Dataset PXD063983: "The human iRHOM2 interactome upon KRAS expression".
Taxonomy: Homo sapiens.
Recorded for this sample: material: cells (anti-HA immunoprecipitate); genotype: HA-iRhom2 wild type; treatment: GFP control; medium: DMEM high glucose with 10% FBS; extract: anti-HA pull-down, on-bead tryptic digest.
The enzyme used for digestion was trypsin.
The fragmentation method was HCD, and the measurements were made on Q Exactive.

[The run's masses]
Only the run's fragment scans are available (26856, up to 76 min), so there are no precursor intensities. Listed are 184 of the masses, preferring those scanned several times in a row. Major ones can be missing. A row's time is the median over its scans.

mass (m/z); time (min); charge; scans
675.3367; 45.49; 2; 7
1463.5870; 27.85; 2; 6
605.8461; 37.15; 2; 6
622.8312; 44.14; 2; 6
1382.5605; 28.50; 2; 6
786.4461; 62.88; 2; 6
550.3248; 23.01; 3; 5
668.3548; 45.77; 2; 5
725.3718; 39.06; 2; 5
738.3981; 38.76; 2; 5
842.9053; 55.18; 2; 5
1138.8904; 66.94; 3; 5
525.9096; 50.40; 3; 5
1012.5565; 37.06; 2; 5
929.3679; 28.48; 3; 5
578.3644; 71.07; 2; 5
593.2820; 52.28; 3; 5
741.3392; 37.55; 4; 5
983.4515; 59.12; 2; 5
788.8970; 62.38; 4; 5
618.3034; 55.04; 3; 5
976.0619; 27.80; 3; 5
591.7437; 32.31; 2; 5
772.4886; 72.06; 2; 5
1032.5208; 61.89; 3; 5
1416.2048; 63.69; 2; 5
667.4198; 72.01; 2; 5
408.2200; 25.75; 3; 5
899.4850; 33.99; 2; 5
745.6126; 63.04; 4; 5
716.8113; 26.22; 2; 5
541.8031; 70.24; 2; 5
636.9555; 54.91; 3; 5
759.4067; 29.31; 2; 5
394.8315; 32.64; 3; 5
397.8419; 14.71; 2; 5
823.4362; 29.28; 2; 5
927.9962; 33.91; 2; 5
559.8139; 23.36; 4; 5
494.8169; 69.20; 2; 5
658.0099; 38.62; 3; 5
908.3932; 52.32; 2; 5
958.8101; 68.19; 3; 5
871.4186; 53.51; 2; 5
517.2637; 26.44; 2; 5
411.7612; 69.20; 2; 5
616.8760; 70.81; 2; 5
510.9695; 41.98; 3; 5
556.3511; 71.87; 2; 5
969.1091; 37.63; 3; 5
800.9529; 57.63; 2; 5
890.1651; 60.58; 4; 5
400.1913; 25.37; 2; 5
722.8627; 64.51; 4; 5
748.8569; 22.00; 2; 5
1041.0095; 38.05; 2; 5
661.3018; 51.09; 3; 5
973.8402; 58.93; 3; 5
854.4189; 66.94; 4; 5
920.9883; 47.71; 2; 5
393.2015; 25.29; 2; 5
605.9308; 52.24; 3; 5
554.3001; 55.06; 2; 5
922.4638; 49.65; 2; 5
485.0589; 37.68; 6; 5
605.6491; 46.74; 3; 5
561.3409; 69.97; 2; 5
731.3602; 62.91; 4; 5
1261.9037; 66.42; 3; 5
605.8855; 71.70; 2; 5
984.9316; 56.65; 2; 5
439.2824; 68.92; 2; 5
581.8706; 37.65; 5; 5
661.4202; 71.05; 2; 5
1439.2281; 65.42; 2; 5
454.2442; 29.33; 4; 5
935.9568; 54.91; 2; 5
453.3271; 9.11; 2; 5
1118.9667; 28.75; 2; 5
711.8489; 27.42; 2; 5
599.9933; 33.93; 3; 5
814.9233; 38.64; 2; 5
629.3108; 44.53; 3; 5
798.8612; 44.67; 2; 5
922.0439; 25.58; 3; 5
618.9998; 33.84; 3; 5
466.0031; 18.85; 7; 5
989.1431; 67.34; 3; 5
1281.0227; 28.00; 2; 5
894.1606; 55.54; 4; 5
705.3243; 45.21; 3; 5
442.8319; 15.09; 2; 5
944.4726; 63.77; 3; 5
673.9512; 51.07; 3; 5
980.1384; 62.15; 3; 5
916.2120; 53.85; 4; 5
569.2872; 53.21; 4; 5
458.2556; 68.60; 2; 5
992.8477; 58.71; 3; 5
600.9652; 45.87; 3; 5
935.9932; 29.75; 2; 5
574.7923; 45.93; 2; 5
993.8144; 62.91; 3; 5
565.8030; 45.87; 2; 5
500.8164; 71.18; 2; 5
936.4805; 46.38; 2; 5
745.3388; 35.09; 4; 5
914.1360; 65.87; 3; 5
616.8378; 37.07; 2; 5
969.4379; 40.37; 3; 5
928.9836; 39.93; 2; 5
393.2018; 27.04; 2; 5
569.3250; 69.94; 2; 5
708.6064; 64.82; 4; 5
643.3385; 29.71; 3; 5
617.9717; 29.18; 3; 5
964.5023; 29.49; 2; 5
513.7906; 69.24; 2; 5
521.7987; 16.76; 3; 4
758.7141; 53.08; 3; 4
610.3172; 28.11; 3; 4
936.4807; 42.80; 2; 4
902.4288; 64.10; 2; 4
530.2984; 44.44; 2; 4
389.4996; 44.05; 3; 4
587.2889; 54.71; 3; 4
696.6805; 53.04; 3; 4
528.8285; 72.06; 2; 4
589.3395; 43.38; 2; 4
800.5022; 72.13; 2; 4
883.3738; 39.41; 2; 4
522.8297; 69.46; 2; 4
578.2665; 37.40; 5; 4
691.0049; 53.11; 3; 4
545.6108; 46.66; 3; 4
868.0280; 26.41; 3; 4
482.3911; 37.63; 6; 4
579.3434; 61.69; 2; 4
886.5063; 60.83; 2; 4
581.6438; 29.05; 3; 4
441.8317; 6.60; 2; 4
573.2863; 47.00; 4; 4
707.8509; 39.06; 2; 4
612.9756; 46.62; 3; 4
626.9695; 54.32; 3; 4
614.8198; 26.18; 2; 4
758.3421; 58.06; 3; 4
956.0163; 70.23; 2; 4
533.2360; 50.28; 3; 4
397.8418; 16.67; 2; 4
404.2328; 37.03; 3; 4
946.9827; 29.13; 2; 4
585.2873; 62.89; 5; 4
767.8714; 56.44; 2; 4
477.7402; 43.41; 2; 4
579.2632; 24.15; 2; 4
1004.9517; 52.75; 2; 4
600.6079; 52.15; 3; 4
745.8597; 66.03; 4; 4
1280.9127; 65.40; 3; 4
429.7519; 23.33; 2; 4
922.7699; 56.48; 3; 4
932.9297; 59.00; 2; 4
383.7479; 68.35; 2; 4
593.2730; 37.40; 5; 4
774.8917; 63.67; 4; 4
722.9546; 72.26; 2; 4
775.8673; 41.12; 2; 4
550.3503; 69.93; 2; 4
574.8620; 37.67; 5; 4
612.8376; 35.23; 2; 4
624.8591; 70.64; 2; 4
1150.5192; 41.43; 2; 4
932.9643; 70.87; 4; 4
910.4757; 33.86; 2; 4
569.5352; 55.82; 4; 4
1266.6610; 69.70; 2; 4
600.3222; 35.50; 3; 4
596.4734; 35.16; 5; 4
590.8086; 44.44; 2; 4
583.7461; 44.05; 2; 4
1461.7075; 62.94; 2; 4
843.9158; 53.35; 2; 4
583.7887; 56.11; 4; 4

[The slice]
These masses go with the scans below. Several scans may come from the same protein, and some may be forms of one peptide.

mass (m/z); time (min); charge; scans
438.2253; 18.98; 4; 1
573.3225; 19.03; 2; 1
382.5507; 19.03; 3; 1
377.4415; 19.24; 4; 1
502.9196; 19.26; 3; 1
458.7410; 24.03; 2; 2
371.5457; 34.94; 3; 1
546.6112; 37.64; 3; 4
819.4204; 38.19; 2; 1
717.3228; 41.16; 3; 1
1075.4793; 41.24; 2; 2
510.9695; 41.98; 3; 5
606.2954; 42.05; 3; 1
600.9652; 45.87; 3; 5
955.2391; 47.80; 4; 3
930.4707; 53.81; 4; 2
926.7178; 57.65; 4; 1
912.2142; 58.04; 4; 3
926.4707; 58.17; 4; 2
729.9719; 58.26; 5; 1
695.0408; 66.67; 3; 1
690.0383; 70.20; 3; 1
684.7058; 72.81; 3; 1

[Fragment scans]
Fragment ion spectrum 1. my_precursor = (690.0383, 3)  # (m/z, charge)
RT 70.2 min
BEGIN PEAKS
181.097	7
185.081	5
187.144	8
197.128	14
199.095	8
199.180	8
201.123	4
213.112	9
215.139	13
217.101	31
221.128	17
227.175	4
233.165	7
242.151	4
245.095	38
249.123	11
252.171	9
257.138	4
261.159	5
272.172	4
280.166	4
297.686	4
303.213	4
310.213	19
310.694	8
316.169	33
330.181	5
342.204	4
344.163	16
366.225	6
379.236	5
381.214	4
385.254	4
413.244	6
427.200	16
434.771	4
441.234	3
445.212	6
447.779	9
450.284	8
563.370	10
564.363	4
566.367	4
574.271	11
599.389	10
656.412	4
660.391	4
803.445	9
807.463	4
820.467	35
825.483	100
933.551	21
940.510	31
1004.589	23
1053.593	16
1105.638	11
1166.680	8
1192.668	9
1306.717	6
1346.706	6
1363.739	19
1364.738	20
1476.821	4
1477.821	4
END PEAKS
Annotation:
- b(2)-CH4SO, 181.097
- internal-VT, 201.123
- a(2), 217.101
- internal-TF-CO, 221.128
- internal-FI-CO, 233.165
- internal-IQ, 242.151
- b(2), 245.095
- internal-TF, 249.123
- internal-FI, 261.159
- b(3)-CH4SO, 280.166
- y(2), 303.213
- a(3), 316.169
- b(3), 344.163
- b(4)-CH4SO, 381.214
- b(4)-H2O, 427.200
- b(4), 445.212
- y(3), 450.284
- y(4), 563.370
- b(5)-H2O, 574.271
- y(6)-NH3, 803.445
- y(6), 820.467
- y(7), 933.551
- y(8), 1004.589
- y(9), 1105.638
- y(10), 1192.668
- y(11), 1306.717
- y(12)-NH3, 1346.706
- y(12), 1363.739
- y(12) isotope, 1364.738
- y(13), 1476.821
- y(13) isotope, 1477.821
Peptide matches:
1. (+26.02)-M(+15.99)AVTFIGNSTAIQELFKR: good

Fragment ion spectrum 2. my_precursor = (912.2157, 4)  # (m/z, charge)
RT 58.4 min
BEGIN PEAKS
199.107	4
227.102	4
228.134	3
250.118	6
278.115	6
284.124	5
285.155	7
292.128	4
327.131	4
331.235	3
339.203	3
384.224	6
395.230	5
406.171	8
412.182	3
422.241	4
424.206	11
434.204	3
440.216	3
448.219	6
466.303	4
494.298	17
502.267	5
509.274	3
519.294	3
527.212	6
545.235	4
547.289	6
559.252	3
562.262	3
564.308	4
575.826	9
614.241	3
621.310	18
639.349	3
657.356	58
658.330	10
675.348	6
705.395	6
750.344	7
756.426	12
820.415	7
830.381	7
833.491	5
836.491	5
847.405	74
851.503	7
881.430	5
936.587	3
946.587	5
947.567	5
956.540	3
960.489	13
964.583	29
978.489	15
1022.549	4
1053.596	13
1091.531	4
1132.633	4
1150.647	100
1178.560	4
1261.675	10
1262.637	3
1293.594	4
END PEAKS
Annotation:
- internal-PGE, 284.124
- internal-PGEQ, 412.182
- internal-PPNL, 422.241
- y(7)^2+, 424.206
- internal-PPNLS, 509.274
- internal-PGEQD, 527.212
- internal-PEGFQ, 559.252
- internal-PGEQDS, 614.241
- y(5), 621.310
- y(7)-NH3, 830.381
- b(8)-H2O, 833.491
- y(7), 847.405
- b(8), 851.503
- a(9), 936.587
- y(8), 960.489
- b(9), 964.583
- y(9), 1091.531
- y(10), 1178.560
- y(11), 1293.594
Peptide matches:
1. KPPNLSITIPPPEKETQAPGEQDSMLPEGFQNR: good

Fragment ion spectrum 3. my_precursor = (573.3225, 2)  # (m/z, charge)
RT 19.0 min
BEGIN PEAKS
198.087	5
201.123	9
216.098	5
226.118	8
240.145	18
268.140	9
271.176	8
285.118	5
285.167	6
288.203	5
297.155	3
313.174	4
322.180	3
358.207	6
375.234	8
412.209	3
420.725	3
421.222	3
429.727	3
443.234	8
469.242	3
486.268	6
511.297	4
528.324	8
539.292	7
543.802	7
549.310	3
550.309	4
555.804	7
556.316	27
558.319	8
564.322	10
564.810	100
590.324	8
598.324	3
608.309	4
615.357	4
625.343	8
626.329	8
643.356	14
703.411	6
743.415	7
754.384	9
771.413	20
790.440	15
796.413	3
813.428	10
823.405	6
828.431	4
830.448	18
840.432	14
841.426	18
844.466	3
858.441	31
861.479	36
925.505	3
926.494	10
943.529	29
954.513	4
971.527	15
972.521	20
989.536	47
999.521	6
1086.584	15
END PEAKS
Annotation:
- internal-SQ-H2O, 198.087
- internal-SL, 201.123
- internal-SQ, 216.098
- b(2)-NH3, 268.140
- y(2)-NH3, 271.176
- b(2), 285.167
- y(2), 288.203
- b(6)-H2O^2+, 313.174
- b(6)^2+, 322.180
- y(3)-NH3, 358.207
- y(3), 375.234
- b(8)-H2O^2+, 420.725
- b(8)^2+, 429.727
- b(4), 443.234
- b(9)^2+, 486.268
- a(5), 528.324
- b(5)-NH3, 539.292
- b(5), 556.316
- precursor-H2O^2+, 564.322
- precursor-NH3^2+, 564.810
- y(5), 590.324
- a(6), 615.357
- b(6)-H2O, 625.343
- b(6)-NH3, 626.329
- b(6), 643.356
- y(6), 703.411
- a(7), 743.415
- b(7)-NH3, 754.384
- b(7), 771.413
- y(7), 790.440
- a(8), 830.448
- b(8)-H2O, 840.432
- b(8)-NH3, 841.426
- y(8)-NH3, 844.466
- b(8), 858.441
- y(8), 861.479
- a(9), 943.529
- b(9)-NH3, 954.513
- b(9), 971.527
- y(9)-NH3, 972.521
- y(9), 989.536
Peptide matches:
1. RQASLSQSIR: firm

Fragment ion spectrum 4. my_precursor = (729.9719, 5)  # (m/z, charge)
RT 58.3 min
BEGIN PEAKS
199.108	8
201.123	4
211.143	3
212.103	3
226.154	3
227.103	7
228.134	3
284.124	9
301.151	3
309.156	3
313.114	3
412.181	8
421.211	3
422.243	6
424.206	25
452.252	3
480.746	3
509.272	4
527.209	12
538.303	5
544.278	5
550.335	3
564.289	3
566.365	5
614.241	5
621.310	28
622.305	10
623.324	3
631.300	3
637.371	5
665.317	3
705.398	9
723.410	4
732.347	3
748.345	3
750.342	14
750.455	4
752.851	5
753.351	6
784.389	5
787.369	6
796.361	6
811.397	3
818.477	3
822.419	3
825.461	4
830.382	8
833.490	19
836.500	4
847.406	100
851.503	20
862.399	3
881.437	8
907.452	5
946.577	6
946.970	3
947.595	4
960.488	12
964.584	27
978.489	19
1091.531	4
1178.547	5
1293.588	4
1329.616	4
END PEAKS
Same neutral mass as scan 2, at another charge and at about the same time. Shared peaks include scan 2's b(8), b(9), y(5), y(7), y(7)^2+, y(8), y(9) and y(11).
Annotation:
- internal-PE-CO, 199.108
- internal-LS, 201.123
- internal-IP, 211.143
- internal-PN, 212.103
- b(2), 226.154
- internal-PE, 227.103
- internal-NL, 228.134
- internal-PGE, 284.124
- internal-TQA, 301.151
- internal-PPN, 309.156
- internal-PGEQ, 412.181
- internal-PPPE, 421.211
- internal-PPNL, 422.243
- y(7)^2+, 424.206
- internal-PPEK, 452.252
- y(8)^2+, 480.746
- internal-PPNLS, 509.272
- internal-PGEQD, 527.209
- b(5), 550.335
- y(4), 564.289
- internal-PGEQDS, 614.241
- y(5), 621.310
- b(6), 637.371
- y(6)-H2O, 732.347
- b(7), 750.455
- y(7)-NH3, 830.382
- b(8)-H2O, 833.490
- y(7), 847.406
- b(8), 851.503
- y(23)^3+, 862.399
- b(9)-H2O, 946.577
- y(8), 960.488
- b(9), 964.584
- y(9), 1091.531
- y(11), 1293.588
Peptide matches:
1. KPPNLSITIPPPEKETQAPGEQDSMLPEGFQNR: good

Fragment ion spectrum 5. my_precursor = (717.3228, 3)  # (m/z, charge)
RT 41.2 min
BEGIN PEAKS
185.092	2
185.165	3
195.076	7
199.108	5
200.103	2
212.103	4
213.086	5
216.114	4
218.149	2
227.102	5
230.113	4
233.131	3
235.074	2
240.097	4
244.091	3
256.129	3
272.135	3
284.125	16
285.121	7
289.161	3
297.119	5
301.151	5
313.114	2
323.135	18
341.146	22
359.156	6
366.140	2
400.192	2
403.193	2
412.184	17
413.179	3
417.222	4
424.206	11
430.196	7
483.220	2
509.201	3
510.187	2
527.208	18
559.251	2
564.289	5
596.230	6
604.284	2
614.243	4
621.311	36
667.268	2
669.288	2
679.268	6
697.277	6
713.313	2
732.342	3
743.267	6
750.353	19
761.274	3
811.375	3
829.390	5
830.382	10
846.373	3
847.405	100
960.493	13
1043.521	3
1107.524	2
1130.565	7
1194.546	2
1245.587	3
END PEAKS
Relative to scan 4, this peptide measures about 1495.88 Da lighter. Shared peaks include scan 4's y(4), y(5), y(7), y(7)^2+ and y(8).
Annotation:
- internal-PE-CO, 199.108
- internal-QA, 200.103
- internal-TQ-H2O, 212.103
- b(2)-H2O, 213.086
- internal-PE, 227.102
- internal-TQ, 230.113
- internal-SM(+15.99), 235.074
- internal-QD, 244.091
- y(2)-NH3, 272.135
- internal-PGE, 284.125
- y(2), 289.161
- internal-TQA, 301.151
- b(3)-H2O, 341.146
- b(3), 359.156
- y(3)-NH3, 400.192
- b(4)-H2O, 412.184
- y(3), 417.222
- y(7)^2+, 424.206
- b(4), 430.196
- internal-PGEQD, 527.208
- internal-PEGFQ, 559.251
- y(4), 564.289
- y(5)-NH3, 604.284
- internal-PGEQDS, 614.243
- y(5), 621.311
- b(7), 713.313
- y(6)-H2O, 732.342
- y(6), 750.353
- y(7)-H2O, 829.390
- y(7)-NH3, 830.382
- y(7), 847.405
- y(8), 960.493
- y(9)-CH4SO, 1043.521
- y(9), 1107.524
- y(10)-CH4SO, 1130.565
- y(10), 1194.546
- y(11)-CH4SO, 1245.587
Peptide matches:
1. ETQAPGEQDSM(+15.99)LPEGFQNR: firm

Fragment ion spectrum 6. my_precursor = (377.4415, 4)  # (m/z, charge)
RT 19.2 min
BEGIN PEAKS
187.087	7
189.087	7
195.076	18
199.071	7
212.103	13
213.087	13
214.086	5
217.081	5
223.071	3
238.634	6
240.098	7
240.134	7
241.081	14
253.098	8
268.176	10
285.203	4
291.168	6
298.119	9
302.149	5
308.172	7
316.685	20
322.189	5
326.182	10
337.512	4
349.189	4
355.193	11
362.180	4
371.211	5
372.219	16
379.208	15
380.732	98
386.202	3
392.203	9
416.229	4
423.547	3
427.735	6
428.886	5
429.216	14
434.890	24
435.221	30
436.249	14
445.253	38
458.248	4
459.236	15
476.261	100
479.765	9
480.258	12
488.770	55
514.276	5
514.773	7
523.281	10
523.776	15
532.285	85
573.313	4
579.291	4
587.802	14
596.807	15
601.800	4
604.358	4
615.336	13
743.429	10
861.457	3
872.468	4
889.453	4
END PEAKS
Annotation:
- internal-ES-CO, 189.087
- internal-ES-H2O, 199.071
- internal-ES, 217.081
- y(4)^2+, 238.634
- internal-KR, 285.203
- b(2)-NH3, 298.119
- internal-PGF, 302.149
- y(5)-NH3^2+, 308.172
- y(5)^2+, 316.685
- y(2), 322.189
- y(8)^3+, 326.182
- y(9)^3+, 355.193
- y(3)-NH3, 362.180
- y(6)-NH3^2+, 372.219
- y(3), 379.208
- y(6)^2+, 380.732
- y(7)-H2O^2+, 436.249
- y(7)^2+, 445.253
- y(4)-H2O, 458.248
- y(4)-NH3, 459.236
- y(4), 476.261
- y(8)-H2O^2+, 479.765
- y(8)-NH3^2+, 480.258
- y(8)^2+, 488.770
- y(9)-H2O^2+, 523.281
- y(9)-NH3^2+, 523.776
- y(9)^2+, 532.285
- y(10)-H2O^2+, 587.802
- y(10)^2+, 596.807
- y(5)-NH3, 615.336
- y(6)-NH3, 743.429
- y(7)-NH3, 872.468
Peptide matches:
1. WQESSEKRPGFR: firm

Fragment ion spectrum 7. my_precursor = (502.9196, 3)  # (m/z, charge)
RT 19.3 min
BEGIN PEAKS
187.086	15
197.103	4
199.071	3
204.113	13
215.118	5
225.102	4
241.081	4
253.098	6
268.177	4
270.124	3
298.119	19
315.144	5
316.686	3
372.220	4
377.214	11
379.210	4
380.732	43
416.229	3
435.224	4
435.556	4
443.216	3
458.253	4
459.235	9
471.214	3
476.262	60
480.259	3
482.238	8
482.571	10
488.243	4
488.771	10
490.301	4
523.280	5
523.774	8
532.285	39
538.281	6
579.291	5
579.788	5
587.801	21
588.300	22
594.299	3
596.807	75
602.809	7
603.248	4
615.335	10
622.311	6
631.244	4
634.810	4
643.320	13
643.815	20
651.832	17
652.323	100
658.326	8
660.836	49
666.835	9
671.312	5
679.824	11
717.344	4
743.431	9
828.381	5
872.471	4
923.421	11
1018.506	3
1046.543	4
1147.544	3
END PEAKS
Same neutral mass as scan 6, at another charge and at about the same time. Shared peaks include scan 6's y(3), y(4), y(5)^2+, y(6)^2+, y(8)^2+, y(9)^2+ and y(10)^2+.
Annotation:
- b(2)-NH3, 298.119
- b(2), 315.144
- y(5)^2+, 316.686
- y(6)-NH3^2+, 372.220
- y(3), 379.210
- y(6)^2+, 380.732
- y(4)-H2O, 458.253
- y(4)-NH3, 459.235
- y(4), 476.262
- y(8)-NH3^2+, 480.259
- y(8)^2+, 488.771
- y(9)-H2O^2+, 523.280
- y(9)-NH3^2+, 523.774
- y(9)^2+, 532.285
- y(10)-H2O^2+, 587.801
- y(10)-NH3^2+, 588.300
- y(10)^2+, 596.807
- y(5)-NH3, 615.335
- y(11)-H2O^2+, 651.832
- y(11)-NH3^2+, 652.323
- y(11)^2+, 660.836
- y(6)-NH3, 743.431
- y(7)-NH3, 872.471
- y(9)-NH3, 1046.543
Peptide matches:
1. WQESSEKRPGFR: firm

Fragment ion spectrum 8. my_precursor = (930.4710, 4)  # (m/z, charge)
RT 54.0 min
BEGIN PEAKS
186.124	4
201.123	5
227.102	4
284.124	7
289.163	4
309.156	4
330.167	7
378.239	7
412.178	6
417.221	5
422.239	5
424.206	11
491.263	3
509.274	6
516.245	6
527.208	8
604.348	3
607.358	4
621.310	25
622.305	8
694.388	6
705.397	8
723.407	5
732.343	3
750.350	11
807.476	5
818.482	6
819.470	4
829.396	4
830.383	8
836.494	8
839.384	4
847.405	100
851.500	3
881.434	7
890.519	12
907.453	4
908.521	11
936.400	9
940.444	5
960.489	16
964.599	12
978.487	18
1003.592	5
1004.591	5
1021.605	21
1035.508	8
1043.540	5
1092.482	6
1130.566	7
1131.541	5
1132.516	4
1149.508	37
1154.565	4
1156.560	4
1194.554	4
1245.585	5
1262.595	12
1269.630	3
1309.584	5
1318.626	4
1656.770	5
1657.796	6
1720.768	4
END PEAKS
Annotation:
- b(1), 186.124
- internal-LS, 201.123
- internal-PE, 227.102
- internal-PGE, 284.124
- y(2), 289.163
- internal-PPN, 309.156
- y(3), 417.221
- internal-PPNL, 422.239
- y(7)^2+, 424.206
- internal-PPNLS, 509.274
- internal-PGEQD, 527.208
- b(5), 607.358
- y(5), 621.310
- b(6), 694.388
- y(6)-H2O, 732.343
- y(6), 750.350
- b(7), 807.476
- y(7)-H2O, 829.396
- y(7)-NH3, 830.383
- y(7), 847.405
- b(8), 908.521
- y(8), 960.489
- b(9)-H2O, 1003.592
- b(9)-H2O isotope, 1004.591
- b(9), 1021.605
- y(10)-CH4SO, 1130.566
- y(10), 1194.554
- y(11)-CH4SO, 1245.585
- y(11), 1309.584
- y(15)-CH4SO, 1656.770
- y(15), 1720.768
Peptide matches:
1. (+57.02)-KPPNLSITIPPPEKETQAPGEQDSM(+15.99)LPEGFQNR: speculative
2. K(+57.02)PPNLSITIPPPEKETQAPGEQDSM(+15.99)LPEGFQNR: speculative

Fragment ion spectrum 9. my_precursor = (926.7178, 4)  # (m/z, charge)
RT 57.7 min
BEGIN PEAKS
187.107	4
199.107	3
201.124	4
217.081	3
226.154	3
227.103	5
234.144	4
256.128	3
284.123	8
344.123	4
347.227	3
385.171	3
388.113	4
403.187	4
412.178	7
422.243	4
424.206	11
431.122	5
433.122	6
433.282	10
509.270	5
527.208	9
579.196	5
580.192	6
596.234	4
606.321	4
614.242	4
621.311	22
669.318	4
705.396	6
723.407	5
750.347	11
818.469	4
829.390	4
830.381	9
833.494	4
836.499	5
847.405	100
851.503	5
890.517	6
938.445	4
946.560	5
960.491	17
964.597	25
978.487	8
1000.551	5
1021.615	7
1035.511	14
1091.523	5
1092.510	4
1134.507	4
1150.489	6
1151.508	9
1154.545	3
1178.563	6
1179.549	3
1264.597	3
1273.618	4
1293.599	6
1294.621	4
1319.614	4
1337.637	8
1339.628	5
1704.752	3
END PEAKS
Annotation: none
Peptide matches: no reliable match

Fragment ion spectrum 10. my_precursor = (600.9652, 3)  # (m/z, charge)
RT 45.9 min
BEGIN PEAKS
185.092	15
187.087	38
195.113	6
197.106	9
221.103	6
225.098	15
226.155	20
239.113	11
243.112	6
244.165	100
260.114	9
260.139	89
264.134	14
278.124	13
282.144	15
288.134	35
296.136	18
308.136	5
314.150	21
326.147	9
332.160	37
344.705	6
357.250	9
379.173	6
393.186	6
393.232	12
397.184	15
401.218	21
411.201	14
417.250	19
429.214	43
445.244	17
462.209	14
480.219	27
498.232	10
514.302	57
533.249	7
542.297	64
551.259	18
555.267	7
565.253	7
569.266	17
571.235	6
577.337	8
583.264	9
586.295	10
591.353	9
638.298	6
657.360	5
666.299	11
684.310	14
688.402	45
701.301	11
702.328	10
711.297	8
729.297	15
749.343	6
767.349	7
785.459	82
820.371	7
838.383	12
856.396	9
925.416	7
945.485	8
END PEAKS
Annotation:
- y(2)-H2O, 226.155
- y(2), 244.165
- a(2), 260.139
- internal-PPS-H2O, 264.134
- internal-PPS, 282.144
- b(2), 288.134
- internal-AAH(+15.99), 296.136
- internal-AH(+15.99)T-H2O, 308.136
- internal-PSF-H2O, 314.150
- internal-AH(+15.99)T, 326.147
- internal-PSF, 332.160
- y(6)^2+, 344.705
- y(3), 357.250
- b(7)^2+, 393.186
- y(7)^2+, 393.232
- internal-AAH(+15.99)T, 397.184
- internal-PPSF, 429.214
- internal-PSFL, 445.244
- internal-PPSFL, 542.297
- a(5), 555.267
- b(5)-H2O, 565.253
- b(5), 583.264
- y(5), 591.353
- b(6)-H2O, 666.299
- b(6), 684.310
- y(6), 688.402
- b(7)-H2O, 767.349
- y(7), 785.459
- b(8)-H2O, 838.383
- b(8), 856.396
- y(8), 945.485
Peptide matches:
1. TWAAH(+15.99)TTAC(+57.02)PPSFLPK: tentative
2. TW(+15.99)AAHTTAC(+57.02)PPSFLPK: speculative

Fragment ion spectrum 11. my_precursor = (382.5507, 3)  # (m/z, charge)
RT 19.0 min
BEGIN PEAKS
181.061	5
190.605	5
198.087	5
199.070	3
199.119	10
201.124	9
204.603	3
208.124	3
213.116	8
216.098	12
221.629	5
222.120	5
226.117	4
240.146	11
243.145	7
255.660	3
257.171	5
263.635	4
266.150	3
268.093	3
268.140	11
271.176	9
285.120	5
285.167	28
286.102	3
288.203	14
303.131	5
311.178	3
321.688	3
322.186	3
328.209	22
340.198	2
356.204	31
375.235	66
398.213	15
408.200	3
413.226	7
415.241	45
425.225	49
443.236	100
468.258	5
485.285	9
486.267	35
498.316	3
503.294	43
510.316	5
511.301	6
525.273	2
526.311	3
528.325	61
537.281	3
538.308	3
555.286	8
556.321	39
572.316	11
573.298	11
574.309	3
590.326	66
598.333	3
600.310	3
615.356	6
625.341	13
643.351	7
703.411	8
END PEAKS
The same neutral mass as scan 3, in a different charge state and at about the same time. Shared peaks include that scan's b(4), b(5), b(6), b(9)^2+, y(2), y(3), y(5) and y(6).
Annotation:
- internal-SQ-H2O, 198.087
- internal-SL, 201.124
- b(4)-H2O^2+, 213.116
- internal-SQ, 216.098
- b(4)^2+, 222.120
- y(4)-H2O^2+, 243.145
- a(2), 257.171
- b(2)-NH3, 268.140
- y(2)-NH3, 271.176
- internal-SQS-H2O, 285.120
- b(2), 285.167
- y(2), 288.203
- internal-SQS, 303.131
- a(3), 328.209
- b(3), 356.204
- y(3), 375.235
- a(4), 415.241
- b(4)-H2O, 425.225
- b(4), 443.236
- y(4)-H2O, 485.285
- b(9)^2+, 486.267
- y(4), 503.294
- a(5), 528.325
- b(5)-H2O, 538.308
- b(5), 556.321
- y(5)-H2O, 572.316
- y(5)-NH3, 573.298
- y(5), 590.326
- a(6), 615.356
- b(6)-H2O, 625.341
- b(6), 643.351
- y(6), 703.411
Peptide matches:
1. RQASLSQSIR: firm

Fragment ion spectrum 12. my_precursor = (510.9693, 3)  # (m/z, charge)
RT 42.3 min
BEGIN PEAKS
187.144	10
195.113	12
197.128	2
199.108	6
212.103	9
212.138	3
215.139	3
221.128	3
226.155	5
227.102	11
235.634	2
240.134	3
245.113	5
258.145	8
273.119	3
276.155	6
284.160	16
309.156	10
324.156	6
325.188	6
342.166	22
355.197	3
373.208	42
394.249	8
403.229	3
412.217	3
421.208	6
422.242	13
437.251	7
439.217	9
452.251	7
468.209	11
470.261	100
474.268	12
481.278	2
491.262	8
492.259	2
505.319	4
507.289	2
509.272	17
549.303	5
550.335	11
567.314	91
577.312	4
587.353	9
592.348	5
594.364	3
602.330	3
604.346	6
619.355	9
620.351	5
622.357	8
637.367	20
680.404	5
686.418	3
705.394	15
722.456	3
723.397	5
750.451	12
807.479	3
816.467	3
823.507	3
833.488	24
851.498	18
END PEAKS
Compared with scan 4, this peptide measures about 2114.94 Da lighter. Shared peaks include scan 4's b(2), b(5), b(6), b(7) and b(8).
Annotation:
- internal-IT-CO, 187.144
- internal-PP, 195.113
- internal-IT-H2O, 197.128
- internal-PE-CO, 199.108
- internal-PN, 212.103
- internal-IT, 215.139
- b(2), 226.155
- internal-PE, 227.102
- y(4)^2+, 235.634
- y(2)-H2O, 258.145
- y(2), 276.155
- y(5)^2+, 284.160
- internal-PPN, 309.156
- internal-PPE, 324.156
- internal-PNL, 325.188
- y(3)-H2O, 355.197
- y(3), 373.208
- internal-PNLS, 412.217
- internal-PPPE, 421.208
- internal-PPNL, 422.242
- b(4), 437.251
- y(4)-H2O, 452.251
- y(4), 470.261
- internal-PPNLS, 509.272
- y(5)-H2O, 549.303
- b(5), 550.335
- y(5), 567.314
- b(6)-H2O, 619.355
- internal-PPNLSI, 622.357
- b(6), 637.367
- y(6), 680.404
- a(7), 722.456
- b(7), 750.451
- a(8), 823.507
- b(8)-H2O, 833.488
- b(8), 851.498
Peptide matches:
1. KPPNLSITIPPPEK: firm

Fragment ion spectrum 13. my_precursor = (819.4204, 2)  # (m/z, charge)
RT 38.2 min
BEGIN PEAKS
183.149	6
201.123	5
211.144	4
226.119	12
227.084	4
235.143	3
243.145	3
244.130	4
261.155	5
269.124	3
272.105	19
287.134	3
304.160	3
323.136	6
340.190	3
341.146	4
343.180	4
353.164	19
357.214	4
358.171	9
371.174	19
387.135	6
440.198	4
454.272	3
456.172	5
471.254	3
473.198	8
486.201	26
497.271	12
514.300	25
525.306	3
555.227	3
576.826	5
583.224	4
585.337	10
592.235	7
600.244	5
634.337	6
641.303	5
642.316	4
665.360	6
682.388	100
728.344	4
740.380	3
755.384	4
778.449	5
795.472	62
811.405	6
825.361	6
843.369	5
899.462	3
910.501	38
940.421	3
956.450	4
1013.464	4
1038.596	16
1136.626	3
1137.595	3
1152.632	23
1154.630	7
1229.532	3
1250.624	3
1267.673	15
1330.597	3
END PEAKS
Annotation:
- b(5), 641.303
- y(5)-NH3, 665.360
- y(5), 682.388
- b(6), 728.344
- y(6)-NH3, 778.449
- y(6), 795.472
- b(7)-H2O, 825.361
- b(7), 843.369
- y(7), 910.501
- b(8), 956.450
Peptide matches:
1. SFRYSSDLIRHEK: fair

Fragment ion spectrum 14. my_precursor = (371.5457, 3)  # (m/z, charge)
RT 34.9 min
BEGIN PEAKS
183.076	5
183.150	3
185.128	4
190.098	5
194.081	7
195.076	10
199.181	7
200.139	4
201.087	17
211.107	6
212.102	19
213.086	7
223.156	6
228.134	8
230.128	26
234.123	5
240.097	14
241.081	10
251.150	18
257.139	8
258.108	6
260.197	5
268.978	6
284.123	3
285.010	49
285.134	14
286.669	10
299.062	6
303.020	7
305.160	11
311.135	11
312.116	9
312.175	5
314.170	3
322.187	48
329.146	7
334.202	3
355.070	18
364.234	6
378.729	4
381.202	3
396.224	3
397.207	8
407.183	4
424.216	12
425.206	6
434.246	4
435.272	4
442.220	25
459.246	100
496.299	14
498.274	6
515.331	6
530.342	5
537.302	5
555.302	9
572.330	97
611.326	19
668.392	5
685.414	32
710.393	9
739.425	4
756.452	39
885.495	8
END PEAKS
Annotation:
- internal-EA-H2O, 183.076
- internal-AI, 185.128
- a(2), 200.139
- internal-EA, 201.087
- b(2)-NH3, 211.107
- internal-IH-CO, 223.156
- b(2), 228.134
- y(3)^2+, 230.128
- internal-QE-H2O, 240.097
- internal-IH, 251.150
- internal-HF-CO, 257.139
- internal-QE, 258.108
- internal-HF, 285.134
- y(4)^2+, 286.669
- y(2)-NH3, 305.160
- internal-QEA-H2O, 311.135
- internal-EAI, 314.170
- y(2), 322.187
- internal-QEA, 329.146
- internal-IIH, 364.234
- y(6)^2+, 378.729
- b(7)^2+, 396.224
- y(7)-H2O^2+, 434.246
- internal-AIIH, 435.272
- y(3)-NH3, 442.220
- y(3), 459.246
- y(8)-H2O^2+, 498.274
- y(4)-NH3, 555.302
- y(4), 572.330
- y(5)-NH3, 668.392
- y(5), 685.414
- y(6)-NH3, 739.425
- y(6), 756.452
- y(7), 885.495
Peptide matches:
1. VQEAIIHFR: firm

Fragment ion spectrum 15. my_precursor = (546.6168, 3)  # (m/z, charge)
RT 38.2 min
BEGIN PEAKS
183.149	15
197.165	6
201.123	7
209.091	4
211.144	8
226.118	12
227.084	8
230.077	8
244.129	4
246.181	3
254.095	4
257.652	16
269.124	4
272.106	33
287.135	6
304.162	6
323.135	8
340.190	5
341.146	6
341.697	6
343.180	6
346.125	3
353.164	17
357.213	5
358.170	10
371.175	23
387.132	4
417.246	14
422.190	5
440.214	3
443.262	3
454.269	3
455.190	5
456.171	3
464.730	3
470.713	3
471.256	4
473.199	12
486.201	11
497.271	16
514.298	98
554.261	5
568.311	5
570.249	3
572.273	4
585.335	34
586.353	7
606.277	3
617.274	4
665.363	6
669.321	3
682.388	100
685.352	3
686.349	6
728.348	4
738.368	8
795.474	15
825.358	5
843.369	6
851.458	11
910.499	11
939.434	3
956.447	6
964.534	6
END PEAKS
Annotation:
- b(4)-NH3^2+, 269.124
- y(5)^2+, 341.697
- b(7)^2+, 422.190
- b(4), 554.261
- y(5)-NH3, 665.363
- y(5), 682.388
- b(6), 728.348
- y(6), 795.474
- b(7)-H2O, 825.358
- b(7), 843.369
- y(7), 910.499
- b(8)-NH3, 939.434
- b(8), 956.447
Peptide matches:
1. SFRYSSDLIRHEK: fair

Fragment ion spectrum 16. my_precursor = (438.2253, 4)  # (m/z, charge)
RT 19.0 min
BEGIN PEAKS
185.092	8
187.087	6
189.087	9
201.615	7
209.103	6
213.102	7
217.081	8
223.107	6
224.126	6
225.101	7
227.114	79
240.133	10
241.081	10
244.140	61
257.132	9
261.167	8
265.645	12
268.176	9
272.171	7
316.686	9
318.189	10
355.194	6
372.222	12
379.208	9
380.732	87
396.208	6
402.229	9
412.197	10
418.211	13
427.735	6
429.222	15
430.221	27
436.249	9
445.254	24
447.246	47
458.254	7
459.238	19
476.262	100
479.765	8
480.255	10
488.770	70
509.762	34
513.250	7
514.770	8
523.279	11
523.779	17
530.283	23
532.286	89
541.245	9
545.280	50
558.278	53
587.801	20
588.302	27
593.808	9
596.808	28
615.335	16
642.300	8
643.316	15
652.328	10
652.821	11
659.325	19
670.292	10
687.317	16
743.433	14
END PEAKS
Against scan 7, this peptide measures about 243.14 Da heavier. The peaks in common include that scan's y(3), y(4), y(5)^2+, y(6)^2+, y(8)^2+, y(9)^2+ and y(10)^2+. Shifted by that mass: scan 7's b(2) to 558.278 (b(4) here).
Annotation:
- internal-ES-CO, 189.087
- internal-ES, 217.081
- b(2)-NH3, 227.114
- b(2), 244.140
- y(5)^2+, 316.686
- y(9)^3+, 355.194
- y(6)-NH3^2+, 372.222
- y(3), 379.208
- y(6)^2+, 380.732
- a(3), 402.229
- b(3), 430.221
- y(7)-H2O^2+, 436.249
- y(7)^2+, 445.254
- y(4)-H2O, 458.254
- y(4)-NH3, 459.238
- y(4), 476.262
- y(8)-H2O^2+, 479.765
- y(8)-NH3^2+, 480.255
- y(8)^2+, 488.770
- y(9)-H2O^2+, 523.279
- a(4), 530.283
- y(9)^2+, 532.286
- b(4), 558.278
- y(10)-H2O^2+, 587.801
- y(10)-H2O^2+ isotope, 588.302
- y(10)^2+, 596.808
- y(5)-NH3, 615.335
- y(11)-NH3^2+, 652.328
- a(5), 659.325
- b(5)-NH3, 670.292
- b(5), 687.317
- y(6)-NH3, 743.433
Peptide matches:
1. SRWQESSEKRPGFR: firm

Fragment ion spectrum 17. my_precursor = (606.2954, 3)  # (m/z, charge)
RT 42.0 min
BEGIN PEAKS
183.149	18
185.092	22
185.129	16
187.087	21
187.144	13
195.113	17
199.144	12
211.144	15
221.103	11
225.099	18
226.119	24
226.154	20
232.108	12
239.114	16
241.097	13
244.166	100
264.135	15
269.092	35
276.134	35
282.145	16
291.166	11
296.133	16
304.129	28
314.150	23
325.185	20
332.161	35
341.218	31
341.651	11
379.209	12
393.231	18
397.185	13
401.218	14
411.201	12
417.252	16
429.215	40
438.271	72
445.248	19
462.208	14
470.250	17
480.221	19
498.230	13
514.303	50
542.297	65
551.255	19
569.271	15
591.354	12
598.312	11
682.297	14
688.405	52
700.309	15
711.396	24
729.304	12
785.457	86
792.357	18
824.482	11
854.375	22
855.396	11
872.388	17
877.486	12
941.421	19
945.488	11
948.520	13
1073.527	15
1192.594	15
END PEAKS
Annotation:
- y(2)-H2O, 226.154
- y(2), 244.166
- internal-PPS-H2O, 264.135
- internal-PPS, 282.145
- internal-PSF-H2O, 314.150
- internal-PSF, 332.161
- b(6)-H2O^2+, 341.651
- y(7)^2+, 393.231
- internal-AHTT, 411.201
- internal-PPSF, 429.215
- internal-PSFL, 445.248
- internal-PPSFL, 542.297
- y(5), 591.354
- b(6)-H2O, 682.297
- y(6), 688.405
- b(6), 700.309
- y(7), 785.457
- b(8)-H2O, 854.375
- b(8), 872.388
- y(8), 945.488
Peptide matches:
1. TW(+31.99)AAHTTAC(+57.02)PPSFLPK: speculative

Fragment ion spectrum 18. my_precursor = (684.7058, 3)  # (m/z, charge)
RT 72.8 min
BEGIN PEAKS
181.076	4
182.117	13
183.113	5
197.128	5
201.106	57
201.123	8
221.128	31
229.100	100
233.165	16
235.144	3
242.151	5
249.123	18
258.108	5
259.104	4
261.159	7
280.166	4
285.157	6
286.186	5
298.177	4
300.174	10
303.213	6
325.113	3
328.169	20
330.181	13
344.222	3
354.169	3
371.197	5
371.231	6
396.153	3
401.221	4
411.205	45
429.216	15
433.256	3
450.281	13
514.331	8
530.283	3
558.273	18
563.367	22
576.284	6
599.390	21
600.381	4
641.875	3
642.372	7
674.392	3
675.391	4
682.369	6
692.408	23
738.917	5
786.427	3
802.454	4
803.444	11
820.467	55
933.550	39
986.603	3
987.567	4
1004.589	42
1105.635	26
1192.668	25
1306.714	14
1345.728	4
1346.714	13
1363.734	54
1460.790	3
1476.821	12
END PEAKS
Compared with scan 1, the neutral mass is about 16.00 Da lighter. Recurring here: that scan's y(6), y(7), y(8), y(9), y(10), y(11), y(12) and y(13). Moved by the same mass: scan 1's b(2) to 229.100, b(3) to 328.169, b(4) to 429.216.
Annotation:
- internal-VT-H2O, 183.113
- a(2), 201.106
- internal-VT, 201.123
- internal-TF-CO, 221.128
- b(2), 229.100
- internal-FI-CO, 233.165
- internal-IQ, 242.151
- internal-TF, 249.123
- internal-QE, 258.108
- internal-GNS, 259.104
- internal-FI, 261.159
- internal-IGN, 285.157
- y(2)-NH3, 286.186
- a(3), 300.174
- y(2), 303.213
- b(3), 328.169
- a(4), 401.221
- b(4)-H2O, 411.205
- b(4), 429.216
- y(3)-NH3, 433.256
- y(3), 450.281
- b(5)-H2O, 558.273
- y(4), 563.367
- b(5), 576.284
- y(5)-H2O, 674.392
- y(12)^2+, 682.369
- y(5), 692.408
- y(13)^2+, 738.917
- y(6)-H2O, 802.454
- y(6)-NH3, 803.444
- y(6), 820.467
- y(7), 933.550
- y(8)-NH3, 987.567
- y(8), 1004.589
- y(9), 1105.635
- y(10), 1192.668
- y(11), 1306.714
- y(12)-H2O, 1345.728
- y(12)-NH3, 1346.714
- y(12), 1363.734
- y(13), 1476.821
Peptide matches:
1. (+26.02)-MAVTFIGNSTAIQELFKR: good

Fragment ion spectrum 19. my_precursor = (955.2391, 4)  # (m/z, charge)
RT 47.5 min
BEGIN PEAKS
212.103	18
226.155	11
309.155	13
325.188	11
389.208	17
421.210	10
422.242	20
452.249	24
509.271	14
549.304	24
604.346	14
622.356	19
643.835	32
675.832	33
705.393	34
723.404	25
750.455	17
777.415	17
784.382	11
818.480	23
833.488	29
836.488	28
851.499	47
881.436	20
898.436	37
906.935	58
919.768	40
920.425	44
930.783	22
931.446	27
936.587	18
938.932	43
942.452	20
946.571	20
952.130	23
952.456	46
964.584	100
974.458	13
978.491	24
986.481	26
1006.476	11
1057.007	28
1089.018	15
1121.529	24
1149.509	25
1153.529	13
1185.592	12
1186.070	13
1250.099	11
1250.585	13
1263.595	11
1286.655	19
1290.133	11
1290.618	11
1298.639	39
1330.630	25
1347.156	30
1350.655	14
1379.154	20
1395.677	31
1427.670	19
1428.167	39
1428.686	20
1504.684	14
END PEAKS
Relative to scan 2, the neutral mass is about 172.09 Da heavier. Recurring here: scan 2's b(8) and b(9). Shifted by that mass: scan 2's y(10) to 1350.655 (y(11) here).
Annotation:
- b(2), 226.155
- internal-PPN, 309.155
- internal-PNL, 325.188
- y(6)^2+, 389.208
- internal-PPPE, 421.210
- internal-PPNL, 422.242
- internal-PPEK, 452.249
- internal-PPNLS, 509.271
- internal-PPPEK, 549.304
- internal-PPNLSI, 622.356
- y(11)-CH4SO^2+, 643.835
- y(11)^2+, 675.832
- b(7), 750.455
- y(6), 777.415
- b(8)-H2O, 833.488
- b(8), 851.499
- y(16)-CH4SO^2+, 906.935
- y(24)^3+, 919.768
- a(9), 936.587
- y(16)^2+, 938.932
- y(17)-CH4SO^2+, 942.452
- b(9)-H2O, 946.571
- y(25)^3+, 952.130
- y(25)^3+ isotope, 952.456
- b(9), 964.584
- y(17)^2+, 974.458
- y(8)-NH3, 986.481
- y(19)-CH4SO^2+, 1057.007
- y(19)^2+, 1089.018
- y(20)-CH4SO^2+, 1121.529
- y(20)^2+, 1153.529
- y(11)-CH4SO, 1286.655
- y(23)^2+, 1330.630
- y(24)-CH4SO^2+, 1347.156
- y(11), 1350.655
- y(24)^2+, 1379.154
- y(25)-CH4SO^2+, 1395.677
- y(25)^2+, 1427.670
- y(25)^2+ isotope, 1428.167
Peptide matches:
1. KPPNLSITIPPPEKETQAPGEQDSM(+15.99)LPEGFQNRR: good

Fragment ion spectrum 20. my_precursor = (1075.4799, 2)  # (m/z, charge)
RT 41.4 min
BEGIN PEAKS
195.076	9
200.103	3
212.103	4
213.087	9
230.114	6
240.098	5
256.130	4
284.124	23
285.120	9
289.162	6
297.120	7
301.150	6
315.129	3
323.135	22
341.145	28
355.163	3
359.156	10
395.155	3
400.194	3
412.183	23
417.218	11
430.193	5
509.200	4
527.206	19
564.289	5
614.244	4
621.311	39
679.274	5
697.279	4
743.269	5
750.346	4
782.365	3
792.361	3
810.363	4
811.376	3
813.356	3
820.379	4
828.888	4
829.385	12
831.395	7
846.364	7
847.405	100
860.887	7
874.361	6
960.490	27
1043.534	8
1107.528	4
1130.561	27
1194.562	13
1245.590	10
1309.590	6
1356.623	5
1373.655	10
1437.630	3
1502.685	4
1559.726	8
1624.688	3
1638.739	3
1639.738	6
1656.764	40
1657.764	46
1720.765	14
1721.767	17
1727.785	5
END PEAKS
Same neutral mass as scan 5, at another charge and at about the same time. The peaks in common include that scan's y(3), y(4), y(5), y(6), y(7), y(8), y(9) and y(10).
Annotation:
- internal-QA, 200.103
- internal-TQ-H2O, 212.103
- b(2)-H2O, 213.087
- internal-TQ, 230.114
- internal-PGE, 284.124
- y(2), 289.162
- internal-GEQ-H2O, 297.120
- internal-TQA, 301.150
- internal-GEQ, 315.129
- b(3)-H2O, 341.145
- internal-APGE, 355.163
- b(3), 359.156
- y(3)-NH3, 400.194
- b(4)-H2O, 412.183
- y(3), 417.218
- b(4), 430.193
- internal-PGEQD, 527.206
- y(4), 564.289
- internal-PGEQDS, 614.244
- y(5), 621.311
- y(6), 750.346
- y(15)-CH4SO^2+, 828.888
- y(7), 847.405
- y(15)^2+, 860.887
- y(8), 960.490
- y(9)-CH4SO, 1043.534
- y(9), 1107.528
- y(10)-CH4SO, 1130.561
- y(10), 1194.562
- y(11)-CH4SO, 1245.590
- y(11), 1309.590
- y(12), 1437.630
- y(13)-CH4SO, 1502.685
- y(15)-CH4SO, 1656.764
- y(15)-CH4SO isotope, 1657.764
- y(15), 1720.765
- y(15) isotope, 1721.767
Peptide matches:
1. ETQAPGEQDSM(+15.99)LPEGFQNR: firm

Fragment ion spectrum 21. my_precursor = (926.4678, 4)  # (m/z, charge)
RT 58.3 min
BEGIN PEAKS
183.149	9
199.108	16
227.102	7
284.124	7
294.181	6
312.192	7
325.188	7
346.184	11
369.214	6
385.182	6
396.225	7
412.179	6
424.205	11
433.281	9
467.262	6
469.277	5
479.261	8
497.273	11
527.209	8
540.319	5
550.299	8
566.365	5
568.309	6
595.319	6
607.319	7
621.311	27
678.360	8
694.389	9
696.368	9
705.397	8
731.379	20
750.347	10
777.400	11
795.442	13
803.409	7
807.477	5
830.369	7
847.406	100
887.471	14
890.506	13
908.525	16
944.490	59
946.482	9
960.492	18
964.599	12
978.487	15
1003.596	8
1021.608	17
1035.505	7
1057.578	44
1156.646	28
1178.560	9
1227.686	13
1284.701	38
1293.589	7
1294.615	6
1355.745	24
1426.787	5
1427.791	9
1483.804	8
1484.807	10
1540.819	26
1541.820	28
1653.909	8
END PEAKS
Annotation:
- internal-PGE, 284.124
- internal-TIP-H2O, 294.181
- internal-TIP, 312.192
- internal-PNL, 325.188
- y(7)^2+, 424.205
- internal-PGEQD, 527.209
- y(5), 621.311
- b(6), 694.389
- y(6), 750.347
- b(7), 807.477
- y(7), 847.406
- b(8)-H2O, 890.506
- b(8), 908.525
- y(8), 960.492
- b(9)-H2O, 1003.596
- b(9), 1021.608
- y(10), 1178.560
- y(11), 1293.589
Peptide matches:
1. K(+57.02)PPNLSITIPPPEKETQAPGEQDSMLPEGFQNR: speculative
2. (+57.02)-KPPNLSITIPPPEKETQAPGEQDSMLPEGFQNR: speculative

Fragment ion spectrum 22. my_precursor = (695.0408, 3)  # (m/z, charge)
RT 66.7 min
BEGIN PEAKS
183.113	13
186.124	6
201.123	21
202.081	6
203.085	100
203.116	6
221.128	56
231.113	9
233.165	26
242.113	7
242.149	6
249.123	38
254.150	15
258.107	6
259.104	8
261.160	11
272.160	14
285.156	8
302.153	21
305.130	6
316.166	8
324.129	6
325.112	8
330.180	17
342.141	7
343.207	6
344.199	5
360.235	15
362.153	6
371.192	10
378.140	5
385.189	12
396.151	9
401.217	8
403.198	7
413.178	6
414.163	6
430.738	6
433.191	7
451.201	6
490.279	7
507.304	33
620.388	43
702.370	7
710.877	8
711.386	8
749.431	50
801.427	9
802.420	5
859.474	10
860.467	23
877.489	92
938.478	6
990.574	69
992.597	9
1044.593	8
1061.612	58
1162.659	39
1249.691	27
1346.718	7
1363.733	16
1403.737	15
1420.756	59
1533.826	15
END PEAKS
Annotation:
- internal-VT-H2O, 183.113
- internal-VT, 201.123
- internal-NS, 202.081
- b(2), 203.085
- internal-TF-CO, 221.128
- internal-TF-H2O, 231.113
- internal-FI-CO, 233.165
- internal-IQ, 242.149
- internal-TF, 249.123
- internal-AVT-H2O, 254.150
- internal-QE, 258.107
- internal-GNS, 259.104
- internal-FI, 261.160
- internal-AVT, 272.160
- internal-IGN, 285.156
- b(3), 302.153
- y(2)-NH3, 343.207
- y(2), 360.235
- internal-IQE, 371.192
- b(4)-H2O, 385.189
- b(4), 403.198
- y(6)-NH3^2+, 430.738
- y(3)-NH3, 490.279
- y(3), 507.304
- y(4), 620.388
- b(7)-H2O, 702.370
- y(12)^2+, 710.877
- y(5), 749.431
- y(6)-H2O, 859.474
- y(6)-NH3, 860.467
- y(6), 877.489
- y(7), 990.574
- y(8)-NH3, 1044.593
- y(8), 1061.612
- y(9), 1162.659
- y(10), 1249.691
- y(11)-NH3, 1346.718
- y(11), 1363.733
- y(12)-NH3, 1403.737
- y(12), 1420.756
- y(13), 1533.826
Peptide matches:
1. MAVTFIGNSTAIQELFK(+57.02)R: fair

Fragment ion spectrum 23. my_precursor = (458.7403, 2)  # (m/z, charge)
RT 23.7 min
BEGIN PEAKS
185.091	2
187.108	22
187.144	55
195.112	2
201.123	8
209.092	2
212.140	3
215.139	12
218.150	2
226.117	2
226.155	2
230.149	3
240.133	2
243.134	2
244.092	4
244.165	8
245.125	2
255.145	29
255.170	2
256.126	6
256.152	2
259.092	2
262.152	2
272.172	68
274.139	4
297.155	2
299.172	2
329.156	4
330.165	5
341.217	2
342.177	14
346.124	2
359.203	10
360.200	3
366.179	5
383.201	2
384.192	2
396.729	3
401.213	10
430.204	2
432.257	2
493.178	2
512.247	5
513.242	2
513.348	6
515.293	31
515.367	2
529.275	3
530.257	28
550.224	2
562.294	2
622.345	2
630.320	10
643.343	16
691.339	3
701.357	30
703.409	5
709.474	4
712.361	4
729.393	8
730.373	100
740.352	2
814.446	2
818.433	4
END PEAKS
Annotation:
- b(2), 187.108
- internal-SL, 201.123
- internal-LQ(+0.98)-CO, 215.139
- internal-LQ(+0.98), 243.134
- y(2)-NH3, 255.145
- b(3)-H2O, 256.126
- internal-Q(+0.98)E, 259.092
- y(2), 272.172
- b(3), 274.139
- internal-SLQ(+0.98), 330.165
- y(3)-H2O, 383.201
- y(3)-NH3, 384.192
- y(3), 401.213
- y(4)-H2O, 512.247
- y(4), 530.257
- y(5), 643.343
- y(6)-H2O, 712.361
- y(6), 730.373
Peptide matches:
1. SVSLQ(+0.98)EPR: firm

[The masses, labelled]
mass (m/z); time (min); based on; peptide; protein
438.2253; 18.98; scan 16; SRWQESSEKRPGFR; RHBDF2
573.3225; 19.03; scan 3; RQASLSQSIR; RHBDF2
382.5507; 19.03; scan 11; RQASLSQSIR; RHBDF2
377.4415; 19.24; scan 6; WQESSEKRPGFR; RHBDF2
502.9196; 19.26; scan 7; WQESSEKRPGFR; RHBDF2
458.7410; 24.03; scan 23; SVSLQ(+0.98)EPR; RHBDF2
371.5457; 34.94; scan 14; VQEAIIHFR; ANAPC7
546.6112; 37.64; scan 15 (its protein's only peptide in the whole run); SFRYSSDLIRHEK (uncertain); ZNF333, if the peptide is right (rests on one peptide)
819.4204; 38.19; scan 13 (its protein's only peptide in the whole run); SFRYSSDLIRHEK (uncertain); ZNF333, if the peptide is right (rests on one peptide)
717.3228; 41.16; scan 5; ETQAPGEQDSM(+15.99)LPEGFQNR; RHBDF2
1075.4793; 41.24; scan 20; ETQAPGEQDSM(+15.99)LPEGFQNR; RHBDF2
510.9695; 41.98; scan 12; KPPNLSITIPPPEK; RHBDF2
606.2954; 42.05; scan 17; TW(+31.99)AAHTTAC(+57.02)PPSFLPK (only a guess); RHBDF2, if the peptide is right
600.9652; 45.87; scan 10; TWAAH(+15.99)TTAC(+57.02)PPSFLPK (uncertain); RHBDF2, if the peptide is right
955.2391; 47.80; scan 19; KPPNLSITIPPPEKETQAPGEQDSM(+15.99)LPEGFQNRR; RHBDF2
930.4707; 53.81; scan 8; (+57.02)-KPPNLSITIPPPEKETQAPGEQDSM(+15.99)LPEGFQNR (only a guess); RHBDF2, if the peptide is right
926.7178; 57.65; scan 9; unknown; -
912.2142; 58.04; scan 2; KPPNLSITIPPPEKETQAPGEQDSMLPEGFQNR; RHBDF2
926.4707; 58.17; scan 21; K(+57.02)PPNLSITIPPPEKETQAPGEQDSMLPEGFQNR (only a guess); RHBDF2, if the peptide is right
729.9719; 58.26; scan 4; KPPNLSITIPPPEKETQAPGEQDSMLPEGFQNR; RHBDF2
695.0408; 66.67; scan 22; MAVTFIGNSTAIQELFK(+57.02)R (uncertain); TUBB, if the peptide is right
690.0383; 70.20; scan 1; (+26.02)-M(+15.99)AVTFIGNSTAIQELFKR; TUBB
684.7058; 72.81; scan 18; (+26.02)-MAVTFIGNSTAIQELFKR; TUBB

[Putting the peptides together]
- Scans 2, 3, 4, 5, 6, 7, 11, 12, 16, 19, 20 and 23: 8 peptides of Inactive rhomboid protein 2 (RHBDF2, Q6PJF5). These scans cover residues 23-56 and 88-119 of its 856 residues. Scans 8, 10, 17 and 21 may belong here too.